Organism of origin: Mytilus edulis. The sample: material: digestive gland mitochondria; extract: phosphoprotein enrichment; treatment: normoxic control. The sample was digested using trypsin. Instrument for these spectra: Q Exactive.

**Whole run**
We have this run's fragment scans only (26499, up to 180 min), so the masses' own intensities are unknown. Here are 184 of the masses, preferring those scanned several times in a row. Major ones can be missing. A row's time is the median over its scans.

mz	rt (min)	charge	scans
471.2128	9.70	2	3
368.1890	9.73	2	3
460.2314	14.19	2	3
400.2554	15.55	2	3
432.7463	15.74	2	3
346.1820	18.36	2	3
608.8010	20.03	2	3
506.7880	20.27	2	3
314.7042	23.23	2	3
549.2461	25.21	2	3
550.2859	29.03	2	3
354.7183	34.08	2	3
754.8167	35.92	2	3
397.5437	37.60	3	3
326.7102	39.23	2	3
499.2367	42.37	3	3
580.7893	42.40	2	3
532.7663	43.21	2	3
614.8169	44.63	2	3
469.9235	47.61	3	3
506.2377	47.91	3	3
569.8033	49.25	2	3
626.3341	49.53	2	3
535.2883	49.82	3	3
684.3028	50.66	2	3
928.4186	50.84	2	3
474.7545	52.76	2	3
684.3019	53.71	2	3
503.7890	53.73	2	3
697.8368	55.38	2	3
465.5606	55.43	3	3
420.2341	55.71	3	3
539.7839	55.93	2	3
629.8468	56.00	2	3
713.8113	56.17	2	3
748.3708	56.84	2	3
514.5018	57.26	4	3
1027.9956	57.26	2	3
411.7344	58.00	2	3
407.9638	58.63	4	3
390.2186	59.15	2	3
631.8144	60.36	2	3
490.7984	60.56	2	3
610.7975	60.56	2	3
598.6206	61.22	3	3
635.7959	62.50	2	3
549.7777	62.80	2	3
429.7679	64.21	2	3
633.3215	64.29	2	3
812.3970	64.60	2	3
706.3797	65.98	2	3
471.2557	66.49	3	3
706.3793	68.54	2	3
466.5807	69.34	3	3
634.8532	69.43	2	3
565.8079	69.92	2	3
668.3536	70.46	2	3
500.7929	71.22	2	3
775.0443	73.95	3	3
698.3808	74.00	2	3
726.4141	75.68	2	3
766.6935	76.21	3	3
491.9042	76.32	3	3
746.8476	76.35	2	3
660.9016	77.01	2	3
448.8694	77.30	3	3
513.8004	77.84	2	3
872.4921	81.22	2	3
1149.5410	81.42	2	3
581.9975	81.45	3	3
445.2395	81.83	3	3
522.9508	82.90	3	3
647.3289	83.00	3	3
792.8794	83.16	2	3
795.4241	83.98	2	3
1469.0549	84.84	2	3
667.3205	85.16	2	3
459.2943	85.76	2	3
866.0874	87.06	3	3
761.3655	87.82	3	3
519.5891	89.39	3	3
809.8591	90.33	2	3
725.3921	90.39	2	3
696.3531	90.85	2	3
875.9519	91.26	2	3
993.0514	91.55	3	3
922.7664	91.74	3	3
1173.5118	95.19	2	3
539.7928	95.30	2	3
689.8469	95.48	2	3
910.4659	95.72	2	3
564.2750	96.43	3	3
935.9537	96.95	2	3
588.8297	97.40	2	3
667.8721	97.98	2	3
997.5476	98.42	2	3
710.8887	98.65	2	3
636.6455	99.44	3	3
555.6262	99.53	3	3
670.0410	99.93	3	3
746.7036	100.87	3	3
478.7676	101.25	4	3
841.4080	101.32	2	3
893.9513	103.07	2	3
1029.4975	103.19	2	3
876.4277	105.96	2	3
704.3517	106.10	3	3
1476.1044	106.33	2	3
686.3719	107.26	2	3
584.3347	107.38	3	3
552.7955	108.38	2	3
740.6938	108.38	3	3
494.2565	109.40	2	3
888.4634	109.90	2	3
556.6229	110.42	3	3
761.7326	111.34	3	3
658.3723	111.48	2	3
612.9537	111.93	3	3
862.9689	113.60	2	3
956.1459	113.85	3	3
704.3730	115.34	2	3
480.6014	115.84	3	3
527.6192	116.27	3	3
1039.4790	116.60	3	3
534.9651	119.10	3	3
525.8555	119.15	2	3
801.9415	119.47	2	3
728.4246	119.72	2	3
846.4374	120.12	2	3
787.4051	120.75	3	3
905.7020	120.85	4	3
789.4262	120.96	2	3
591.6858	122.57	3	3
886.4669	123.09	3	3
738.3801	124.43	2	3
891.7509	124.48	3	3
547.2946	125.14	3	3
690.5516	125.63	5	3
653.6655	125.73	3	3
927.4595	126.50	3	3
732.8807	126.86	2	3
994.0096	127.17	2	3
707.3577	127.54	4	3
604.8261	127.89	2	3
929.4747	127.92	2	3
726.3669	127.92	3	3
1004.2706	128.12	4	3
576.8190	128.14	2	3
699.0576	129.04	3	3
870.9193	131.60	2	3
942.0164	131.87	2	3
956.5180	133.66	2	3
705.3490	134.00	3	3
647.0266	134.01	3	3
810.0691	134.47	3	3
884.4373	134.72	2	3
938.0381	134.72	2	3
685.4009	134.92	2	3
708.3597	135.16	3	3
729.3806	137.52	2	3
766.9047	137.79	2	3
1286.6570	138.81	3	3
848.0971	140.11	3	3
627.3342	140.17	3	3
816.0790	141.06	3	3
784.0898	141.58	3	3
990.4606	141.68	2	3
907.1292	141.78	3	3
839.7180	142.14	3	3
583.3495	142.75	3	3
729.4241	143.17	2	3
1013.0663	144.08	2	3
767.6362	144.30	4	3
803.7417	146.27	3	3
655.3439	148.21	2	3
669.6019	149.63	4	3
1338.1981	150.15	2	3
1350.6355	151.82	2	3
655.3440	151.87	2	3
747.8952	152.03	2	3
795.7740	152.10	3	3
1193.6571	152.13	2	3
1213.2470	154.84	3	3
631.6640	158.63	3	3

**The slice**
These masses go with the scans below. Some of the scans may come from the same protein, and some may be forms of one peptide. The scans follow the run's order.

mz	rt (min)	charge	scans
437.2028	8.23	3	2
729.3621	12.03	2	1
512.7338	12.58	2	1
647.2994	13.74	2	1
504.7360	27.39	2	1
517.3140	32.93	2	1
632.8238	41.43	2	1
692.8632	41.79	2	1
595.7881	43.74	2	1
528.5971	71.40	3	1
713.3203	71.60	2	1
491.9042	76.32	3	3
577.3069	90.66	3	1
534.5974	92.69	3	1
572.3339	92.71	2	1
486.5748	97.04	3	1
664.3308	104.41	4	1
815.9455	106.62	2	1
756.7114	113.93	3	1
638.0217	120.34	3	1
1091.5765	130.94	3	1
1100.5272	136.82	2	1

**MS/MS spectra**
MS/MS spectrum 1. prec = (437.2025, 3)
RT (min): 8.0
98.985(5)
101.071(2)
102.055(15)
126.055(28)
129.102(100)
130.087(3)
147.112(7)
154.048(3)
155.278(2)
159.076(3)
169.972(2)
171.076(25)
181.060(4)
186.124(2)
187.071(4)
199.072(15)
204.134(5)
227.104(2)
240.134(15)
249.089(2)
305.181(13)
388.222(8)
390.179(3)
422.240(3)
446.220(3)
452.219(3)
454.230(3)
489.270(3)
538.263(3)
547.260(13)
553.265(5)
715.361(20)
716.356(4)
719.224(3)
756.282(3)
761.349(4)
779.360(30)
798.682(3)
First choice: ESGEKPETM(ox)TGK
Assignment confidence: confident
From: HM13 (MEDL_18272, A0A8S3RFK2)
Assigned peaks:
147.112	y1+
204.134	y2+
305.181	y3+
452.219	y4+
553.265	y5+
779.360	y7+
390.179	y7++
454.230	y8++
547.260	y10++
129.102	y1-H2O+
130.087	y1-NH3+
186.124	y2-H2O+
715.361	y7-CH4SO+
761.349	y7-H2O+
538.263	y10-H2O++
199.072	b2-H2O+
102.055	a1+

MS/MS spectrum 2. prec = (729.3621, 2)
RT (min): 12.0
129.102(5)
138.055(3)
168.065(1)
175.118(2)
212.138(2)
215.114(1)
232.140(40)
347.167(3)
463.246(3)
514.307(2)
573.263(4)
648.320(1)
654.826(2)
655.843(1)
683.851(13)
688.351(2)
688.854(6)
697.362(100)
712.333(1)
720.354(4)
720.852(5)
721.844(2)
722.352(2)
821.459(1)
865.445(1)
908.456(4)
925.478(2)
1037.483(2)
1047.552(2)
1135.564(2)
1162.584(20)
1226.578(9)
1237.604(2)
First choice: M(ox)KQEPVRPEDGR
Assignment confidence: confident
From: RHOA (MEDL_52839, A0A8S3U317)
Assigned peaks:
175.118	y1+
232.140	y2+
347.167	y3+
573.263	y5+
925.478	y8+
463.246	y8++
655.843	y11++
1226.578	b10+
215.114	y2-NH3+
908.456	y8-NH3+
212.138	b2-CH4SO+
712.333	b6-NH3+
821.459	b7-CH4SO+
1047.552	b9-CH4SO+
1162.584	b10-CH4SO+
697.362	prec-CH4SO++
720.354	prec-H2O++
720.852	prec-NH3++

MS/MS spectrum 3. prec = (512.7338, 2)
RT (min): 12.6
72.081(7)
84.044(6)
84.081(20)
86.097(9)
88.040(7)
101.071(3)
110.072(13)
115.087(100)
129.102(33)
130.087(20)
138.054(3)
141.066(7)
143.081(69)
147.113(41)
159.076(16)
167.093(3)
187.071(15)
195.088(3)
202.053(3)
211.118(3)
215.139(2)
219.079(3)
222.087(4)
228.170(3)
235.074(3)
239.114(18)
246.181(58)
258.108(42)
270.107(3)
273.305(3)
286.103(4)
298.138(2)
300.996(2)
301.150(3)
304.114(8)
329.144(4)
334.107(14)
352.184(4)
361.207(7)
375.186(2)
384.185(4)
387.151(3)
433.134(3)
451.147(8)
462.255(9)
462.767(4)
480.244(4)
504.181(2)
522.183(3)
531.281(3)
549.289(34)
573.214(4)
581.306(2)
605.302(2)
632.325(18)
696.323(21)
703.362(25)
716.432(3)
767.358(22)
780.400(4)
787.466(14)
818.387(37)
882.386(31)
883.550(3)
First choice: AADAM(ox)STDVK
Assignment confidence: confident
From: protein disulfide-isomerase (MEDL_14712, A0A8S3QTX6)
Assigned peaks:
147.113	y1+
246.181	y2+
361.207	y3+
462.255	y4+
549.289	y5+
696.323	y6+
767.358	y7+
384.185	y7++
882.386	y8+
143.081	b2+
258.108	b3+
329.144	b4+
129.102	y1-H2O+
130.087	y1-NH3+
228.170	y2-H2O+
531.281	y5-H2O+
632.325	y6-CH4SO+
703.362	y7-CH4SO+
352.184	y7-CH4SO++
818.387	y8-CH4SO+
115.087	a2+
301.150	a4+
159.076	internal-AD-CO
187.071	internal-AD
219.079	internal-AM(ox)
235.074	internal-M(ox)S
286.103	internal-STD-H2O
304.114	internal-STD
334.107	internal-DAM(ox)
451.147	internal-M(ox)STD
72.081	immonium V
84.081	immonium K-NH3
88.040	immonium D

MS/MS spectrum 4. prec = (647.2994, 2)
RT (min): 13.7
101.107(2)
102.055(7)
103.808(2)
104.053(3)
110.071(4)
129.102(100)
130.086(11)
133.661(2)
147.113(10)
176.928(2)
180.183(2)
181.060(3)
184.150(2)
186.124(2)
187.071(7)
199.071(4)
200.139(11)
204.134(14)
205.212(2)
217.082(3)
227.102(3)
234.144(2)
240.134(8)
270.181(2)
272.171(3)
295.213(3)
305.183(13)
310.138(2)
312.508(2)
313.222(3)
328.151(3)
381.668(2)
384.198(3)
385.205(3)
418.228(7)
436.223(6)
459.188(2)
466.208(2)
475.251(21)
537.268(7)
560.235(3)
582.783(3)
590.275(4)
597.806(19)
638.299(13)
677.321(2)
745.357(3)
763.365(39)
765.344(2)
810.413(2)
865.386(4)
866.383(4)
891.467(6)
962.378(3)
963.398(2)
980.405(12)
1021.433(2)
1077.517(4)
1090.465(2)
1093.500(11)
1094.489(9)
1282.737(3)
Relative to scan 1, this peptide measures about 16.00 Da lighter. Recurring here: scan 1's y1+, y2+ and y3+. Moved by the same mass: that scan's y4+ to 436.223, y5+ to 537.268, y7+ to 763.365.
First choice: ESGEKPETMTGK
Assignment confidence: fairly confident
From: HM13 (MEDL_18272, A0A8S3RFK2)
Assigned peaks:
147.113	y1+
204.134	y2+
305.183	y3+
436.223	y4+
537.268	y5+
763.365	y7+
891.467	y8+
1077.517	y10+
582.783	y11++
217.082	b2+
1090.465	b10+
129.102	y1-H2O+
130.086	y1-NH3+
186.124	y2-H2O+
745.357	y7-H2O+
199.071	b2-H2O+
102.055	a1+
638.299	prec-H2O++
310.138	internal-PET-H2O
328.151	internal-PET
459.188	internal-PETM
560.235	internal-PETMT
101.107	immonium K
104.053	immonium M

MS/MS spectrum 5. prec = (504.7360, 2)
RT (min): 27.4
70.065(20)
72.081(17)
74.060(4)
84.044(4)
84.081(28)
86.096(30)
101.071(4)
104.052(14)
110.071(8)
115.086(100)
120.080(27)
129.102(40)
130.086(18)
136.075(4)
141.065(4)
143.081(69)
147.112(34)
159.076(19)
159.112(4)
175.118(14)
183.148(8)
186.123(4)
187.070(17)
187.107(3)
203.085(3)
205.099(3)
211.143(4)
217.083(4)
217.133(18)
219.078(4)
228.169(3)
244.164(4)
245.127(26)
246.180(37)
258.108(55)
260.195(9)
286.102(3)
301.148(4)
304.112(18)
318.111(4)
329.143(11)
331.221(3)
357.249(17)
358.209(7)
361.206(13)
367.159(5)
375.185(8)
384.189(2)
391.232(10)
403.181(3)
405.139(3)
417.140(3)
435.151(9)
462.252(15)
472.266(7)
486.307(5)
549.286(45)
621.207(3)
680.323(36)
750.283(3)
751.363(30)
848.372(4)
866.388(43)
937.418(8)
Against scan 3, the neutral mass is about 16.00 Da lighter. Recurring here: scan 3's b2+, b3+, b4+, y1+, y2+, y3+, y4+ and y5+. Shifted by that mass: that scan's y6+ to 680.323, y7+ to 751.363, y8+ to 866.388.
First choice: AADAMSTDVK
Assignment confidence: confident
From: protein disulfide-isomerase (MEDL_14712, A0A8S3QTX6)
Assigned peaks:
147.112	y1+
246.180	y2+
361.206	y3+
462.252	y4+
549.286	y5+
680.323	y6+
751.363	y7+
866.388	y8+
937.418	y9+
143.081	b2+
258.108	b3+
329.143	b4+
129.102	y1-H2O+
130.086	y1-NH3+
228.169	y2-H2O+
848.372	y8-H2O+
115.086	a2+
301.148	a4+
159.076	internal-AD-CO
187.070	internal-AD
203.085	internal-AM
217.083	internal-TD
219.078	internal-MS
286.102	internal-STD-H2O
304.112	internal-STD
318.111	internal-DAM
403.181	internal-STDV
405.139	internal-DAMS
435.151	internal-MSTD
72.081	immonium V
74.060	immonium T
84.081	immonium K-NH3
104.052	immonium M

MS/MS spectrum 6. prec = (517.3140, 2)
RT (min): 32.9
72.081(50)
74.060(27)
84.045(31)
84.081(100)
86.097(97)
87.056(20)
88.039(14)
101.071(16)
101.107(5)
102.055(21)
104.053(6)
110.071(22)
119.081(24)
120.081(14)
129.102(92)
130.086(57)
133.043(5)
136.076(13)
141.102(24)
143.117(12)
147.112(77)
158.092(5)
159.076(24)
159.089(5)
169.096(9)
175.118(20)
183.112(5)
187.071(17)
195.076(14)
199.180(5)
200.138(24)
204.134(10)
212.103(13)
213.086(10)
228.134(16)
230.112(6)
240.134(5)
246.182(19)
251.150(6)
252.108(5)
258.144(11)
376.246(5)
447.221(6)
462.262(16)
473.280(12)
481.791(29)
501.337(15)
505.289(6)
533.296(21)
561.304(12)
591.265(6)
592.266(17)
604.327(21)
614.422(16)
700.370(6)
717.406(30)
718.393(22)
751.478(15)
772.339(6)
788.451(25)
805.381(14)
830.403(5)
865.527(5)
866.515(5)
First choice: APNHLALAVK
Assignment confidence: fairly confident
From: long-chain-fatty-acid--CoA ligase (MEDL_51885, A0A8S3UBC2)
Assigned peaks:
147.112	y1+
246.182	y2+
501.337	y5+
614.422	y6+
751.478	y7+
376.246	y7++
865.527	y8+
481.791	y9++
169.096	b2+
604.327	b6+
717.406	b7+
788.451	b8+
129.102	y1-H2O+
130.086	y1-NH3+
473.280	y9-NH3++
258.144	b5-H2O++
700.370	b7-NH3+
141.102	a2+
212.103	internal-PN
251.150	internal-HL
252.108	internal-NH
72.081	immonium V
84.081	immonium K-NH3
86.097	immonium L/I
87.056	immonium N
101.107	immonium K
110.071	immonium H

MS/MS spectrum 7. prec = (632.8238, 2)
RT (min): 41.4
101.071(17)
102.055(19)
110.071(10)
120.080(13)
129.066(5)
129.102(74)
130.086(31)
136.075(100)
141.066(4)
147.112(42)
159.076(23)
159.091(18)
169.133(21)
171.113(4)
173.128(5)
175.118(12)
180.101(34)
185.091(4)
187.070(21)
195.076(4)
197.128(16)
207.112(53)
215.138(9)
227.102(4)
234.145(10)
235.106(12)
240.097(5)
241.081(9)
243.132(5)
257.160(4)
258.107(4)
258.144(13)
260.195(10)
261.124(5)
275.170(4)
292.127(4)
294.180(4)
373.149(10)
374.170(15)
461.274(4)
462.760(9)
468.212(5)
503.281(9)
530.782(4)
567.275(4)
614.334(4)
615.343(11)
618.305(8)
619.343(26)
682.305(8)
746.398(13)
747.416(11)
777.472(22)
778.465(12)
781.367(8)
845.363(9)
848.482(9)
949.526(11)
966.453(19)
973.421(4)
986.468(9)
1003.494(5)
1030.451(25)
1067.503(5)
First choice: DAETTKPEFVK
Assignment confidence: confident
From: Adk (MEDL_53731, A0A8S3U7C8)
Assigned peaks:
147.112	y1+
619.343	y5+
848.482	y7+
949.526	y8+
187.070	b2+
129.102	y1-H2O+
130.086	y1-NH3+
530.782	y9-H2O++
159.076	a2+
102.055	immonium E
120.080	immonium F

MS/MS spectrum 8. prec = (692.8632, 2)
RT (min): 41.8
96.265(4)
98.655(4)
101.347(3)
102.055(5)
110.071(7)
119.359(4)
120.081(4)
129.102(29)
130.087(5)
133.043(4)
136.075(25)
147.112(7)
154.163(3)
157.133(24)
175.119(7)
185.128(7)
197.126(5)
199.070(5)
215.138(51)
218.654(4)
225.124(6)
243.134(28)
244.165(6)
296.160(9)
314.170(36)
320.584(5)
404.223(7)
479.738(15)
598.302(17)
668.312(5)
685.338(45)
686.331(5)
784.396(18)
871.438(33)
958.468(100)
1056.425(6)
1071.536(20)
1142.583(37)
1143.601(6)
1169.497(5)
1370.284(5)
First choice: EIAISSVSGHGTAR
Assignment confidence: confident
From: Beta-lactamase-related domain-containing protein (MEDL_6262, A0A8S3Q8Y1)
Assigned peaks:
175.119	y1+
404.223	y4+
598.302	y6+
685.338	y7+
784.396	y8+
871.438	y9+
958.468	y10+
479.738	y10++
1071.536	y11+
1142.583	y12+
243.134	b2+
314.170	b3+
668.312	y7-NH3+
225.124	b2-H2O+
296.160	b3-H2O+
102.055	a1+
215.138	a2+
157.133	internal-IA-CO
185.128	internal-IA
110.071	immonium H

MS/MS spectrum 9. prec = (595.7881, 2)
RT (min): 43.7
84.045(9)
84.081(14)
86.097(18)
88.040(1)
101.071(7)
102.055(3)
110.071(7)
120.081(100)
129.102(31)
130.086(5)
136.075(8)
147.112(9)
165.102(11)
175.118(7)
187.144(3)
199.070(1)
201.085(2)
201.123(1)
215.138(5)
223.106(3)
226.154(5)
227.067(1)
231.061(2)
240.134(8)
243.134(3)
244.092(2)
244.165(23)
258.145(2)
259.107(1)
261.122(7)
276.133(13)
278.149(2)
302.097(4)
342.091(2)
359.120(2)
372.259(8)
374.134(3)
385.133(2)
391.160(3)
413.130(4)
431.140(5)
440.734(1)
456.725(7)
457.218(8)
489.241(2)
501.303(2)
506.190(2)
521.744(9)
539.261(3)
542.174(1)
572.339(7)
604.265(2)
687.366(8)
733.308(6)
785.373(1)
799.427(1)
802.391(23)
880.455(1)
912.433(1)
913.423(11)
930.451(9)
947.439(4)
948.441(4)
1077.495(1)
First choice: (ac)-AFQDDAEKPK
Assignment confidence: confident
From: Adk (MEDL_53731, A0A8S3U7C8)
Assigned peaks:
147.112	y1+
244.165	y2+
372.259	y3+
501.303	y4+
572.339	y5+
687.366	y6+
802.391	y7+
930.451	y8+
539.261	y9++
261.122	b2+
129.102	y1-H2O+
130.086	y1-NH3+
226.154	y2-H2O+
912.433	y8-H2O+
913.423	y8-NH3+
456.725	y8-H2O++
457.218	y8-NH3++
201.085	internal-AE
231.061	internal-DD
240.134	internal-EK-H2O
244.092	internal-QD
258.145	internal-EK
276.133	internal-FQ
302.097	internal-DDA
359.120	internal-QDD
391.160	internal-FQD
431.140	internal-DDAE
506.190	internal-FQDD
84.045	immonium E-H2O
84.081	immonium K-NH3
88.040	immonium D
101.071	immonium Q
102.055	immonium E
120.081	immonium F

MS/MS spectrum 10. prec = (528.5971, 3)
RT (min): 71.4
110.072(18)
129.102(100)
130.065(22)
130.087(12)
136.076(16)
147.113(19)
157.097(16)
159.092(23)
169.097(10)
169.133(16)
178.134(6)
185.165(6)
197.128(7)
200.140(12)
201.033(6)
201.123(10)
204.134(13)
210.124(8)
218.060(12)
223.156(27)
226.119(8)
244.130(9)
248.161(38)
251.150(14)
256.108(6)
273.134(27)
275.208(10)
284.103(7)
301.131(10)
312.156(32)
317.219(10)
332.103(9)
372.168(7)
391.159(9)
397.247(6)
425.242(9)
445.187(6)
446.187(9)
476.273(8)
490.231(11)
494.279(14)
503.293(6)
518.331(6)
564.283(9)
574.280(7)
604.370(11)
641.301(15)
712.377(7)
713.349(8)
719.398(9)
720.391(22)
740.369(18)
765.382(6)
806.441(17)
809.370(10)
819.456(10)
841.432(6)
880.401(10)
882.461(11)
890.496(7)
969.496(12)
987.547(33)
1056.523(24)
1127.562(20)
First choice: GVNWASSYDKLDTK
Assignment confidence: confident
From: FAM172 family protein homolog CG10038,Cotranscriptional regulator FAM172A,Cotranscriptional regulator FAM172A homolog (MEDL_10307, A0A8S3QL95)
Assigned peaks:
147.113	y1+
248.161	y2+
476.273	y4+
604.370	y5+
719.398	y6+
882.461	y7+
969.496	y8+
1056.523	y9+
1127.562	y10+
564.283	y10++
157.097	b2+
130.087	y1-NH3+
129.102	a2+
372.168	internal-NWA
136.076	immonium Y
159.092	immonium W

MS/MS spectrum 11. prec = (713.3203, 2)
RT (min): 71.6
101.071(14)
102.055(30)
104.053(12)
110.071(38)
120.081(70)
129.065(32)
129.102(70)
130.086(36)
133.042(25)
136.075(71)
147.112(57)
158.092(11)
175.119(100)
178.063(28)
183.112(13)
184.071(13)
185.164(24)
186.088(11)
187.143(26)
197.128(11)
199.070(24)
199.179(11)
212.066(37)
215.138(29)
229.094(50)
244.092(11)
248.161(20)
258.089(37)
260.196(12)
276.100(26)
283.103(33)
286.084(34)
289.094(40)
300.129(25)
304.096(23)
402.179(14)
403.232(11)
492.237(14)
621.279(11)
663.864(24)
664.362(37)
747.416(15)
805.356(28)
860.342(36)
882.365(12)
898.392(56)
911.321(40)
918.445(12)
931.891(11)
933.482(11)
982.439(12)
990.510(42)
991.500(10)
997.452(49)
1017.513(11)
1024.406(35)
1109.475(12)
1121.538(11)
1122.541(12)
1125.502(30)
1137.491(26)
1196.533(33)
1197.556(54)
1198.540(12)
First choice: unknown

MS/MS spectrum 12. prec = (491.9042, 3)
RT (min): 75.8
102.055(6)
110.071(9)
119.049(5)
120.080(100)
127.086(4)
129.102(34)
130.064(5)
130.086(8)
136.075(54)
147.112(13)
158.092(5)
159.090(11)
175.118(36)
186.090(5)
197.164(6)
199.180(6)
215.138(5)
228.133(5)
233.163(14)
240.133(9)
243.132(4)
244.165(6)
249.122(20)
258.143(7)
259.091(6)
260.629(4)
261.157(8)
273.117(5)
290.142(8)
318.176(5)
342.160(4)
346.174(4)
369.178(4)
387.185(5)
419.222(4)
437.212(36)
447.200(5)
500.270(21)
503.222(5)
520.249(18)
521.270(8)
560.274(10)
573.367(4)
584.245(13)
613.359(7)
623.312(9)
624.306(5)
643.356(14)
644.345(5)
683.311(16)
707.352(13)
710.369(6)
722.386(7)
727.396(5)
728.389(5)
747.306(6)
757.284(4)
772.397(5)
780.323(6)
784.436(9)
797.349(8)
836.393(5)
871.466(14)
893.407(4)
First choice: KEELLNYM(ox)FDR
Assignment confidence: confident
From: HM13 (MEDL_18272, A0A8S3RFK2)
Assigned peaks:
175.118	y1+
290.142	y2+
437.212	y3+
584.245	y4+
747.306	y5+
258.143	b2+
387.185	b3+
500.270	b4+
613.359	b5+
727.396	b6+
158.092	y1-NH3+
273.117	y2-NH3+
520.249	y4-CH4SO+
683.311	y5-CH4SO+
797.349	y6-CH4SO+
240.133	b2-H2O+
369.178	b3-H2O+
710.369	b6-NH3+
215.138	internal-EL-CO
228.133	internal-LN
243.132	internal-EL
259.091	internal-EE
102.055	immonium E
120.080	immonium F
136.075	immonium Y

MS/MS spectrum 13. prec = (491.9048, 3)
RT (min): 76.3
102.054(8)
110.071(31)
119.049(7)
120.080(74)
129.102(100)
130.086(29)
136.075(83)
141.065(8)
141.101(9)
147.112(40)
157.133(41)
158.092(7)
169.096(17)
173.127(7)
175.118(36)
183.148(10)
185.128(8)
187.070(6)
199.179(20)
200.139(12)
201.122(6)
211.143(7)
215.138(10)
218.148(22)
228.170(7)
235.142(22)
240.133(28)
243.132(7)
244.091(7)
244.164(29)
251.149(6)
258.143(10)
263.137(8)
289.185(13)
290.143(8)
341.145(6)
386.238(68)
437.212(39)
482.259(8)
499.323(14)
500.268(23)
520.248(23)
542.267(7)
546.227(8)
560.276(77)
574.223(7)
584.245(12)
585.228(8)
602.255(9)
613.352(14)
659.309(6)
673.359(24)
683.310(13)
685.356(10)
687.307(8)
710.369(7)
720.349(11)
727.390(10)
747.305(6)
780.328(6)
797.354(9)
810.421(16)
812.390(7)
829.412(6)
The same precursor as scan 12. Shared peaks include that scan's b4+, b5+, b6+, y1+, y2+, y3+, y4+ and y5+.
First choice: KEELLNYM(ox)FDR
Assignment confidence: confident
From: HM13 (MEDL_18272, A0A8S3RFK2)
Assigned peaks:
175.118	y1+
290.143	y2+
437.212	y3+
584.245	y4+
747.305	y5+
258.143	b2+
500.268	b4+
613.352	b5+
727.390	b6+
158.092	y1-NH3+
520.248	y4-CH4SO+
683.310	y5-CH4SO+
797.354	y6-CH4SO+
240.133	b2-H2O+
482.259	b4-H2O+
710.369	b6-NH3+
102.054	immonium E
120.080	immonium F
136.075	immonium Y

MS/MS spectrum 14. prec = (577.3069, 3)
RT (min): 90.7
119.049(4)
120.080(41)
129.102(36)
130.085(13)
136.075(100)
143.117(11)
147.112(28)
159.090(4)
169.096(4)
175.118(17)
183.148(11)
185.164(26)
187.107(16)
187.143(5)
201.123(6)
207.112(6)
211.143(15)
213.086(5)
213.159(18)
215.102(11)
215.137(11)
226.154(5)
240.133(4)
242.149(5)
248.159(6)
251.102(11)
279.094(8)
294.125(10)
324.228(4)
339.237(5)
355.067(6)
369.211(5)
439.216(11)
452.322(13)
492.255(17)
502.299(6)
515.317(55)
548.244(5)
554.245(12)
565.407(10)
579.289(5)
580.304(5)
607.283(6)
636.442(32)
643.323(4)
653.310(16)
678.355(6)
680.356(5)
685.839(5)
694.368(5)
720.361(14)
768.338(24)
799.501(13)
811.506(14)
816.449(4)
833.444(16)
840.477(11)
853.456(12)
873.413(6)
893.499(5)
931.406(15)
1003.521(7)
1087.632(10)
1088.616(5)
First choice: KPLIIAYYDVDYEK
Assignment confidence: confident
From: protein disulfide-isomerase (MEDL_14712, A0A8S3QTX6)
Assigned peaks:
147.112	y1+
439.216	y3+
554.245	y4+
653.310	y5+
768.338	y6+
931.406	y7+
226.154	b2+
339.237	b3+
452.322	b4+
565.407	b5+
636.442	b6+
799.501	b7+
129.102	y1-H2O+
130.085	y1-NH3+
324.228	internal-PLI
136.075	immonium Y

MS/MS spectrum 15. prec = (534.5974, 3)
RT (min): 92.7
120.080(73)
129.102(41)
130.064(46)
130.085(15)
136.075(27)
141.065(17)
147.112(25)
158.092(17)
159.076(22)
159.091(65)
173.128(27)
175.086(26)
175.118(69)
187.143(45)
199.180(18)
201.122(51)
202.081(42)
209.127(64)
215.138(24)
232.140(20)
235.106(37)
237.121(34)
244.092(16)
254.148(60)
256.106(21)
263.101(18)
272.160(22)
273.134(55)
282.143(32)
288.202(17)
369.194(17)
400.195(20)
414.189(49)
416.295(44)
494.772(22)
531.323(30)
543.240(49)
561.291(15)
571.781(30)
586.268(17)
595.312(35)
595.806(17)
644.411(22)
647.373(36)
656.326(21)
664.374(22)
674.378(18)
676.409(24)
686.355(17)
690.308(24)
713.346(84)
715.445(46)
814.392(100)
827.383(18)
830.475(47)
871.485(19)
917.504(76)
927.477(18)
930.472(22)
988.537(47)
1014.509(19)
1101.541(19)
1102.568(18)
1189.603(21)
First choice: NWLSSSLTGLC(pam)GHR
Assignment confidence: fairly confident
From: protein disulfide-isomerase (MEDL_14712, A0A8S3QTX6)
Assigned peaks:
175.118	y1+
369.194	y3+
543.240	y4+
656.326	y5+
713.346	y6+
814.392	y7+
927.477	y8+
1014.509	y9+
1101.541	y10+
158.092	y1-NH3+
273.134	a2+
254.148	internal-LTG-H2O
272.160	internal-LTG
159.091	immonium W

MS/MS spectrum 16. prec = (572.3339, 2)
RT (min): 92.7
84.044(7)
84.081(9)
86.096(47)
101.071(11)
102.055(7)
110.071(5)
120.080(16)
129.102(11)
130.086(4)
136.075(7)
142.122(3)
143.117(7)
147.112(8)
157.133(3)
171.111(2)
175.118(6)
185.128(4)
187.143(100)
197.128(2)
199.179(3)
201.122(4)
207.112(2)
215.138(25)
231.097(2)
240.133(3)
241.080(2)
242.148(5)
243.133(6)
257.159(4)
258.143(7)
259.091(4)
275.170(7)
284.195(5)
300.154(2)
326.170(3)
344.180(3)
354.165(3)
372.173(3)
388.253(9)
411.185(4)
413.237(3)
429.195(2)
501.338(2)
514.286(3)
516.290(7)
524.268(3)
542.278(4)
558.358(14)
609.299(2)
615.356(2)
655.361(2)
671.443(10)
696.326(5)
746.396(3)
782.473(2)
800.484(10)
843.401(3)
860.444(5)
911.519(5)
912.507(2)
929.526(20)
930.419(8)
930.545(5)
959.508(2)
First choice: TLEELGLLQK
Assignment confidence: confident
From: Transmembrane protein 120B,Transmembrane protein 120 homolog,Transmembrane protein 120B-B,Transmembrane protein 120A,Transmembrane protein 120B-A (MEDL_9252, A0A8S3QC25)
Assigned peaks:
147.112	y1+
275.170	y2+
388.253	y3+
501.338	y4+
558.358	y5+
671.443	y6+
800.484	y7+
929.526	y8+
215.138	b2+
344.180	b3+
129.102	y1-H2O+
130.086	y1-NH3+
257.159	y2-H2O+
258.143	y2-NH3+
782.473	y7-H2O+
911.519	y8-H2O+
912.507	y8-NH3+
197.128	b2-H2O+
326.170	b3-H2O+
187.143	a2+
143.117	internal-LG-CO
171.111	internal-LG
231.097	internal-EE-CO
241.080	internal-EE-H2O
242.148	internal-LQ
243.133	internal-LE
259.091	internal-EE
284.195	internal-LGL
300.154	internal-ELG
354.165	internal-LEE-H2O
372.173	internal-LEE
413.237	internal-ELGL
429.195	internal-EELG
84.044	immonium E-H2O
84.081	immonium K-NH3
86.096	immonium L/I
101.071	immonium Q
102.055	immonium E

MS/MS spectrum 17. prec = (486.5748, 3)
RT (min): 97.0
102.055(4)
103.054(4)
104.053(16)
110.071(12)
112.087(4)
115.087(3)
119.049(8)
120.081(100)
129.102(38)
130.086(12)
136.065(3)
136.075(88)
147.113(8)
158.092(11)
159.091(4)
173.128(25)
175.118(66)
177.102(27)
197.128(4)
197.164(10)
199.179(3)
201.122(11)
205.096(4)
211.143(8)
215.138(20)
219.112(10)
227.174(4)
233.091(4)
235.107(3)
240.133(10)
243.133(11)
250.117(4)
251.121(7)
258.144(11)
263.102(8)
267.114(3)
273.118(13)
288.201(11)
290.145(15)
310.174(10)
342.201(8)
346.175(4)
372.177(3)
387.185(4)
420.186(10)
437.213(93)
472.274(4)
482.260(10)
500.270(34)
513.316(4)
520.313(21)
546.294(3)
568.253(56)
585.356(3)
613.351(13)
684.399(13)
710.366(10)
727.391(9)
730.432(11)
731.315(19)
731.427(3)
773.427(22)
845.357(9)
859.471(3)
Relative to scan 12, this peptide measures about 15.99 Da lighter. Recurring here: scan 12's b2+, b3+, b4+, b5+, b6+, y1+, y2+ and y3+. Shifted by that mass: that scan's y4+ to 568.253, y5+ to 731.315.
First choice: KEELLNYMFDR
Assignment confidence: confident
From: HM13 (MEDL_18272, A0A8S3RFK2)
Assigned peaks:
175.118	y1+
290.145	y2+
437.213	y3+
219.112	y3++
568.253	y4+
731.315	y5+
845.357	y6+
258.144	b2+
387.185	b3+
500.270	b4+
613.351	b5+
727.391	b6+
158.092	y1-NH3+
273.118	y2-NH3+
420.186	y3-NH3+
240.133	b2-H2O+
482.260	b4-H2O+
710.366	b6-NH3+
472.274	a4+
585.356	a5+
199.179	internal-LL-CO
215.138	internal-EL-CO
227.174	internal-LL
235.107	internal-FD-CO
243.133	internal-EL
263.102	internal-FD
372.177	internal-EEL
102.055	immonium E
104.053	immonium M
112.087	immonium R-NH3
120.081	immonium F
136.075	immonium Y

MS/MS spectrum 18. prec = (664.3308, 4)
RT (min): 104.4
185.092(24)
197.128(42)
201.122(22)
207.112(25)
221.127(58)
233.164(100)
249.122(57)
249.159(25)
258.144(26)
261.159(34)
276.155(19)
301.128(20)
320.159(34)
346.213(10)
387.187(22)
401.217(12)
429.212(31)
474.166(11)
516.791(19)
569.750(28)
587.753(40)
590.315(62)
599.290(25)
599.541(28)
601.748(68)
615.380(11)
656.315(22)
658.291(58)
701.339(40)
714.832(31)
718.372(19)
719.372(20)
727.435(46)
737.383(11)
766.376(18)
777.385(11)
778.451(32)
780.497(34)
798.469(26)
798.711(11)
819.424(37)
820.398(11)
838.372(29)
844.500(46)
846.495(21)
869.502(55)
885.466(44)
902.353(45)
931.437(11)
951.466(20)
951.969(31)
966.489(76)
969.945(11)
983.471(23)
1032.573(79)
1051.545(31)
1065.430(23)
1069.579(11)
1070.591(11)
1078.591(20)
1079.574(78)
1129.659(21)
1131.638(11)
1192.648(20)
First choice: FIPPSFPNM(ox)DYHLIFTQGKEEK
Assignment confidence: fairly confident
From: HM13 (MEDL_18272, A0A8S3RFK2)
Assigned peaks:
276.155	y2+
590.315	y5+
718.372	y6+
819.424	y7+
966.489	y8+
1079.574	y9+
1192.648	y10+
983.471	y16++
766.376	y19+++
798.711	y20+++
599.290	y20++++
261.159	b2+
258.144	y2-H2O+
387.187	y3-H2O+
701.339	y6-NH3+
951.466	y16-CH4SO++
233.164	a2+
429.212	internal-PPSF
474.166	internal-PNM(ox)D
599.541	y20++++ iso1
951.969	y16-CH4SO++ iso1

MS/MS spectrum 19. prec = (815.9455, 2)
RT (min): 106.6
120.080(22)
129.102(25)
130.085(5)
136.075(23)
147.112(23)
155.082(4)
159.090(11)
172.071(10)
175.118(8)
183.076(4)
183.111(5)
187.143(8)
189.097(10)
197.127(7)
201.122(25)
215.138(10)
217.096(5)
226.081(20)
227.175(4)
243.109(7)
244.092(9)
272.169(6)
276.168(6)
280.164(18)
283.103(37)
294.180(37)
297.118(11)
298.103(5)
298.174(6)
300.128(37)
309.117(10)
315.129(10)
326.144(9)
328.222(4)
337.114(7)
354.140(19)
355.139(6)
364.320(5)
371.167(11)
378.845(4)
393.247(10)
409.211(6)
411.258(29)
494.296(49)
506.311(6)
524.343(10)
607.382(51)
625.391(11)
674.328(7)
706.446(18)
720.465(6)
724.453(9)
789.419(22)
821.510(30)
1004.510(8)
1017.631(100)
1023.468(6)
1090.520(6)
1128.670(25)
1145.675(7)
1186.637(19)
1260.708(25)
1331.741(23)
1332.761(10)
First choice: GNQADQPVTLITVFK
Assignment confidence: confident
From: long-chain-fatty-acid--CoA ligase (MEDL_51885, A0A8S3UBC2)
Assigned peaks:
147.112	y1+
294.180	y2+
393.247	y3+
494.296	y4+
607.382	y5+
720.465	y6+
821.510	y7+
411.258	y7++
1017.631	y9+
1145.675	y10+
1260.708	y11+
1331.741	y12+
172.071	b2+
300.128	b3+
371.167	b4+
129.102	y1-H2O+
130.085	y1-NH3+
276.168	y2-H2O+
1128.670	y10-NH3+
283.103	b3-NH3+
354.140	b4-NH3+
183.111	internal-VT-H2O
187.143	internal-TL-CO
197.127	internal-PV
201.122	internal-VT
215.138	internal-TL
227.175	internal-LI
243.109	internal-NQ
244.092	internal-DQ
280.164	internal-PVT-H2O
298.174	internal-PVT
315.129	internal-QAD
328.222	internal-TLI
524.343	internal-PVTLI
625.391	internal-PVTLIT
120.080	immonium F

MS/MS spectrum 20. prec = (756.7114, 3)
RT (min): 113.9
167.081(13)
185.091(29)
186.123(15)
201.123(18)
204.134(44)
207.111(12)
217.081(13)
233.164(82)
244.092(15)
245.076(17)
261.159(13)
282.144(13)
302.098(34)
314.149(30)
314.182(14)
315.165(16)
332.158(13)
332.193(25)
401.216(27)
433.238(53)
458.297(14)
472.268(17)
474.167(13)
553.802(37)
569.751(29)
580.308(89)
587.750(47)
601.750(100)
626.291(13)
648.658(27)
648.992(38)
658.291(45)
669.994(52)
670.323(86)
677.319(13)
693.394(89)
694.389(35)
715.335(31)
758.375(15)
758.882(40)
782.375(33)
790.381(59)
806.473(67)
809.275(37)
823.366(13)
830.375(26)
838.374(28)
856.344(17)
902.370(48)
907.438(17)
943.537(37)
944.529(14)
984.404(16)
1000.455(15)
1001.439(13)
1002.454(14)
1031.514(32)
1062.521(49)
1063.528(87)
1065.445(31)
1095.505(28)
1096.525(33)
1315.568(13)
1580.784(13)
Compared with scan 18, this peptide measures about 386.18 Da lighter. Shared peaks include that scan's b2+. Shifted by that mass: that scan's y5+ to 204.134 (y2+ here), y6+ to 332.193 (y3+ here), y7+ to 433.238 (y4+ here), y8+ to 580.308 (y5+ here), y9+ to 693.394 (y6+ here).
First choice: FIPPSFPNM(ox)DYHLIFTQGK
Assignment confidence: confident
From: HM13 (MEDL_18272, A0A8S3RFK2)
Assigned peaks:
204.134	y2+
332.193	y3+
433.238	y4+
580.308	y5+
693.394	y6+
806.473	y7+
943.537	y8+
472.268	y8++
553.802	y9++
790.381	y13++
907.438	y15++
669.994	y17+++
261.159	b2+
186.123	y2-H2O+
314.182	y3-H2O+
315.165	y3-NH3+
282.144	y5-NH3++
233.164	a2+
314.149	internal-PSF-H2O
332.158	internal-PSF
474.167	internal-PNM(ox)D
670.323	y17+++ iso1

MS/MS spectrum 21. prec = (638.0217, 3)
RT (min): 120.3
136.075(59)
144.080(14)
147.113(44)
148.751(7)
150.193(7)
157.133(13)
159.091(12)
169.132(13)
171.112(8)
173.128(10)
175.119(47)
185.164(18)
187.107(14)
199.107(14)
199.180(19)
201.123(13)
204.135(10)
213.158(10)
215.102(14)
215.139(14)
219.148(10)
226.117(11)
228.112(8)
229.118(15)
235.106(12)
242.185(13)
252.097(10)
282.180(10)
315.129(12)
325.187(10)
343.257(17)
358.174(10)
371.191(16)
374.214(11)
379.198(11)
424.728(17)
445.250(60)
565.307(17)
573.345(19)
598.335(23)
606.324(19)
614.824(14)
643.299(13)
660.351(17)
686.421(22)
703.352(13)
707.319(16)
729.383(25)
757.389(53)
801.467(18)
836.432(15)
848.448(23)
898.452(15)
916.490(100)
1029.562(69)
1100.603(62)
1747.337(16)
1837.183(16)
First choice: IKDVIDQAIDDLKAQAR
Assignment confidence: confident
From: Adk (MEDL_53731, A0A8S3U7C8)
Assigned peaks:
175.119	y1+
374.214	y3+
445.250	y4+
573.345	y5+
686.421	y6+
801.467	y7+
916.490	y8+
1029.562	y9+
1100.603	y10+
614.824	y11++
242.185	b2+
606.324	y11-NH3++
315.129	internal-DQA

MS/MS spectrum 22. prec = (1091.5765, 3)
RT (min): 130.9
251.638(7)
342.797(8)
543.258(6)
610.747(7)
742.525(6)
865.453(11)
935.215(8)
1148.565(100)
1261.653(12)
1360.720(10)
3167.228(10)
First choice: EIYEPKPVLLSVEGIDEVIPADSWSTTKR selected as M+1
Assignment confidence: tentative
From: long-chain-fatty-acid--CoA ligase (MEDL_51885, A0A8S3UBC2), if the peptide is right
Assigned peaks:
865.453	y7+
1148.565	y10+
1261.653	y11+
1360.720	y12+

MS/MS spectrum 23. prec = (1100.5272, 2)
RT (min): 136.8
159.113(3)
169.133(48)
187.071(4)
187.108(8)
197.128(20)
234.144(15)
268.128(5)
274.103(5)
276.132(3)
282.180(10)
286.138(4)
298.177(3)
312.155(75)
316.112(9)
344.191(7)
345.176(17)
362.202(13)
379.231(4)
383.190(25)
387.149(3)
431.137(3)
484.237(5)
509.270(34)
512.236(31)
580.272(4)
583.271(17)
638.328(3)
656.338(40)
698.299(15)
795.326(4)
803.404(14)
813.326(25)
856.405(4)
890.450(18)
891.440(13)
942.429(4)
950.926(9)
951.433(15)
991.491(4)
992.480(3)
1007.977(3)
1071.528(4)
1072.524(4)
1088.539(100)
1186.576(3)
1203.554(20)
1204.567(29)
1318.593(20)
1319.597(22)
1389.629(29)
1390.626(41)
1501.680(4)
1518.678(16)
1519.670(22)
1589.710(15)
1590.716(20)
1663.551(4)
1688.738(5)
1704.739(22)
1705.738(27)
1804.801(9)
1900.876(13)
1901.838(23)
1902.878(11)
First choice: VSIPVDAEADDPTSFFFQSK
Assignment confidence: confident
From: FAM172 family protein homolog CG10038,Cotranscriptional regulator FAM172A,Cotranscriptional regulator FAM172A homolog (MEDL_10307, A0A8S3QL95)
Assigned peaks:
234.144	y2+
362.202	y3+
509.270	y4+
656.338	y5+
803.404	y6+
890.450	y7+
991.491	y8+
1088.539	y9+
1203.554	y10+
1318.593	y11+
1389.629	y12+
1518.678	y13+
1589.710	y14+
1704.739	y15+
1900.876	y17+
950.926	y17++
187.108	b2+
344.191	y3-H2O+
345.176	y3-NH3+
638.328	y5-H2O+
1071.528	y9-NH3+
942.429	y17-NH3++
282.180	b3-H2O+
379.231	b4-H2O+
159.113	a2+
169.133	internal-PV-CO
187.071	internal-DA
197.128	internal-PV
276.132	internal-FQ
286.138	internal-VDA
298.177	internal-SIP
312.155	internal-PVD
316.112	internal-DAE
383.190	internal-PVDA
387.149	internal-DAEA
431.137	internal-EADD
512.236	internal-PVDAE
580.272	internal-PTSFF
583.271	internal-PVDAEA
951.433	y17++ iso1
1072.524	y9-NH3+ iso1
1204.567	y10+ iso1
1319.597	y11+ iso1
1390.626	y12+ iso1
1519.670	y13+ iso1
1590.716	y14+ iso1
1705.738	y15+ iso1

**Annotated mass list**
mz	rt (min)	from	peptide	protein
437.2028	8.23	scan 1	ESGEKPETM(ox)TGK	HM13 (A0A8S3RFK2)
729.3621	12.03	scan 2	M(ox)KQEPVRPEDGR	RHOA (A0A8S3U317)
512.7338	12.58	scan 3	AADAM(ox)STDVK	protein disulfide-isomerase (A0A8S3QTX6)
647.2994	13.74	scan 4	ESGEKPETMTGK	HM13 (A0A8S3RFK2)
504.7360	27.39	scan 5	AADAMSTDVK	protein disulfide-isomerase (A0A8S3QTX6)
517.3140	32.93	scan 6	APNHLALAVK	long-chain-fatty-acid--CoA ligase (A0A8S3UBC2)
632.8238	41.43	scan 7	DAETTKPEFVK	Adk (A0A8S3U7C8)
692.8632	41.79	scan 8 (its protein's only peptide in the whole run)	EIAISSVSGHGTAR	Beta-lactamase-related domain-containing protein (A0A8S3Q8Y1) (rests on one peptide)
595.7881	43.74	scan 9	(ac)-AFQDDAEKPK	Adk (A0A8S3U7C8)
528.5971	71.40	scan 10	GVNWASSYDKLDTK	FAM172 family protein homolog CG10038,Cotranscriptional regulator FAM172A,Cotranscriptional regulator FAM172A homolog (A0A8S3QL95)
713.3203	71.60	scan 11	unassigned	-
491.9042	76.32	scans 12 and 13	KEELLNYM(ox)FDR	HM13 (A0A8S3RFK2)
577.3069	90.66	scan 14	KPLIIAYYDVDYEK	protein disulfide-isomerase (A0A8S3QTX6)
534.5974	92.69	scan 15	NWLSSSLTGLC(pam)GHR	protein disulfide-isomerase (A0A8S3QTX6)
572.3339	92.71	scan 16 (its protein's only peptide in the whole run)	TLEELGLLQK	Transmembrane protein 120B,Transmembrane protein 120 homolog,Transmembrane protein 120B-B,Transmembrane protein 120A,Transmembrane protein 120B-A (A0A8S3QC25) (rests on one peptide)
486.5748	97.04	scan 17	KEELLNYMFDR	HM13 (A0A8S3RFK2)
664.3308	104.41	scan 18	FIPPSFPNM(ox)DYHLIFTQGKEEK	HM13 (A0A8S3RFK2)
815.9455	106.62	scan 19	GNQADQPVTLITVFK	long-chain-fatty-acid--CoA ligase (A0A8S3UBC2)
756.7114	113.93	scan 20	FIPPSFPNM(ox)DYHLIFTQGK	HM13 (A0A8S3RFK2)
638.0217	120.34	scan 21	IKDVIDQAIDDLKAQAR	Adk (A0A8S3U7C8)
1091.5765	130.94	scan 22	EIYEPKPVLLSVEGIDEVIPADSWSTTKR selected as M+1 (uncertain)	long-chain-fatty-acid--CoA ligase (A0A8S3UBC2), if the peptide is right
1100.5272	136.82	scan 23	VSIPVDAEADDPTSFFFQSK	FAM172 family protein homolog CG10038,Cotranscriptional regulator FAM172A,Cotranscriptional regulator FAM172A homolog (A0A8S3QL95)

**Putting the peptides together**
- Scans 1, 4, 12, 13, 17, 18 and 20: 4 peptides of HM13 (MEDL_18272, A0A8S3RFK2). These scans cover residues 64-75 and 130-162 of its 373 residues.
- Scans 3, 5, 14 and 15: 3 peptides of protein disulfide-isomerase (MEDL_14712, A0A8S3QTX6). These scans cover residues 368-377, 426-439 and 449-462 of its 1576 residues.
- Scans 6 and 19: 2 peptides of long-chain-fatty-acid--CoA ligase (MEDL_51885, A0A8S3UBC2). These scans cover residues 321-335 and 341-350 of its 2675 residues. Scan 22 may belong here too.
- Scans 7, 9 and 21: 3 peptides of Adk (MEDL_53731, A0A8S3U7C8). These scans cover residues 2-11, 74-84 and 388-404 of its 712 residues.
- Scans 10 and 23: 2 peptides of FAM172 family protein homolog CG10038,Cotranscriptional regulator FAM172A,Cotranscriptional regulator FAM172A homolog (MEDL_10307, A0A8S3QL95). These scans cover residues 88-107 and 261-274 of its 418 residues.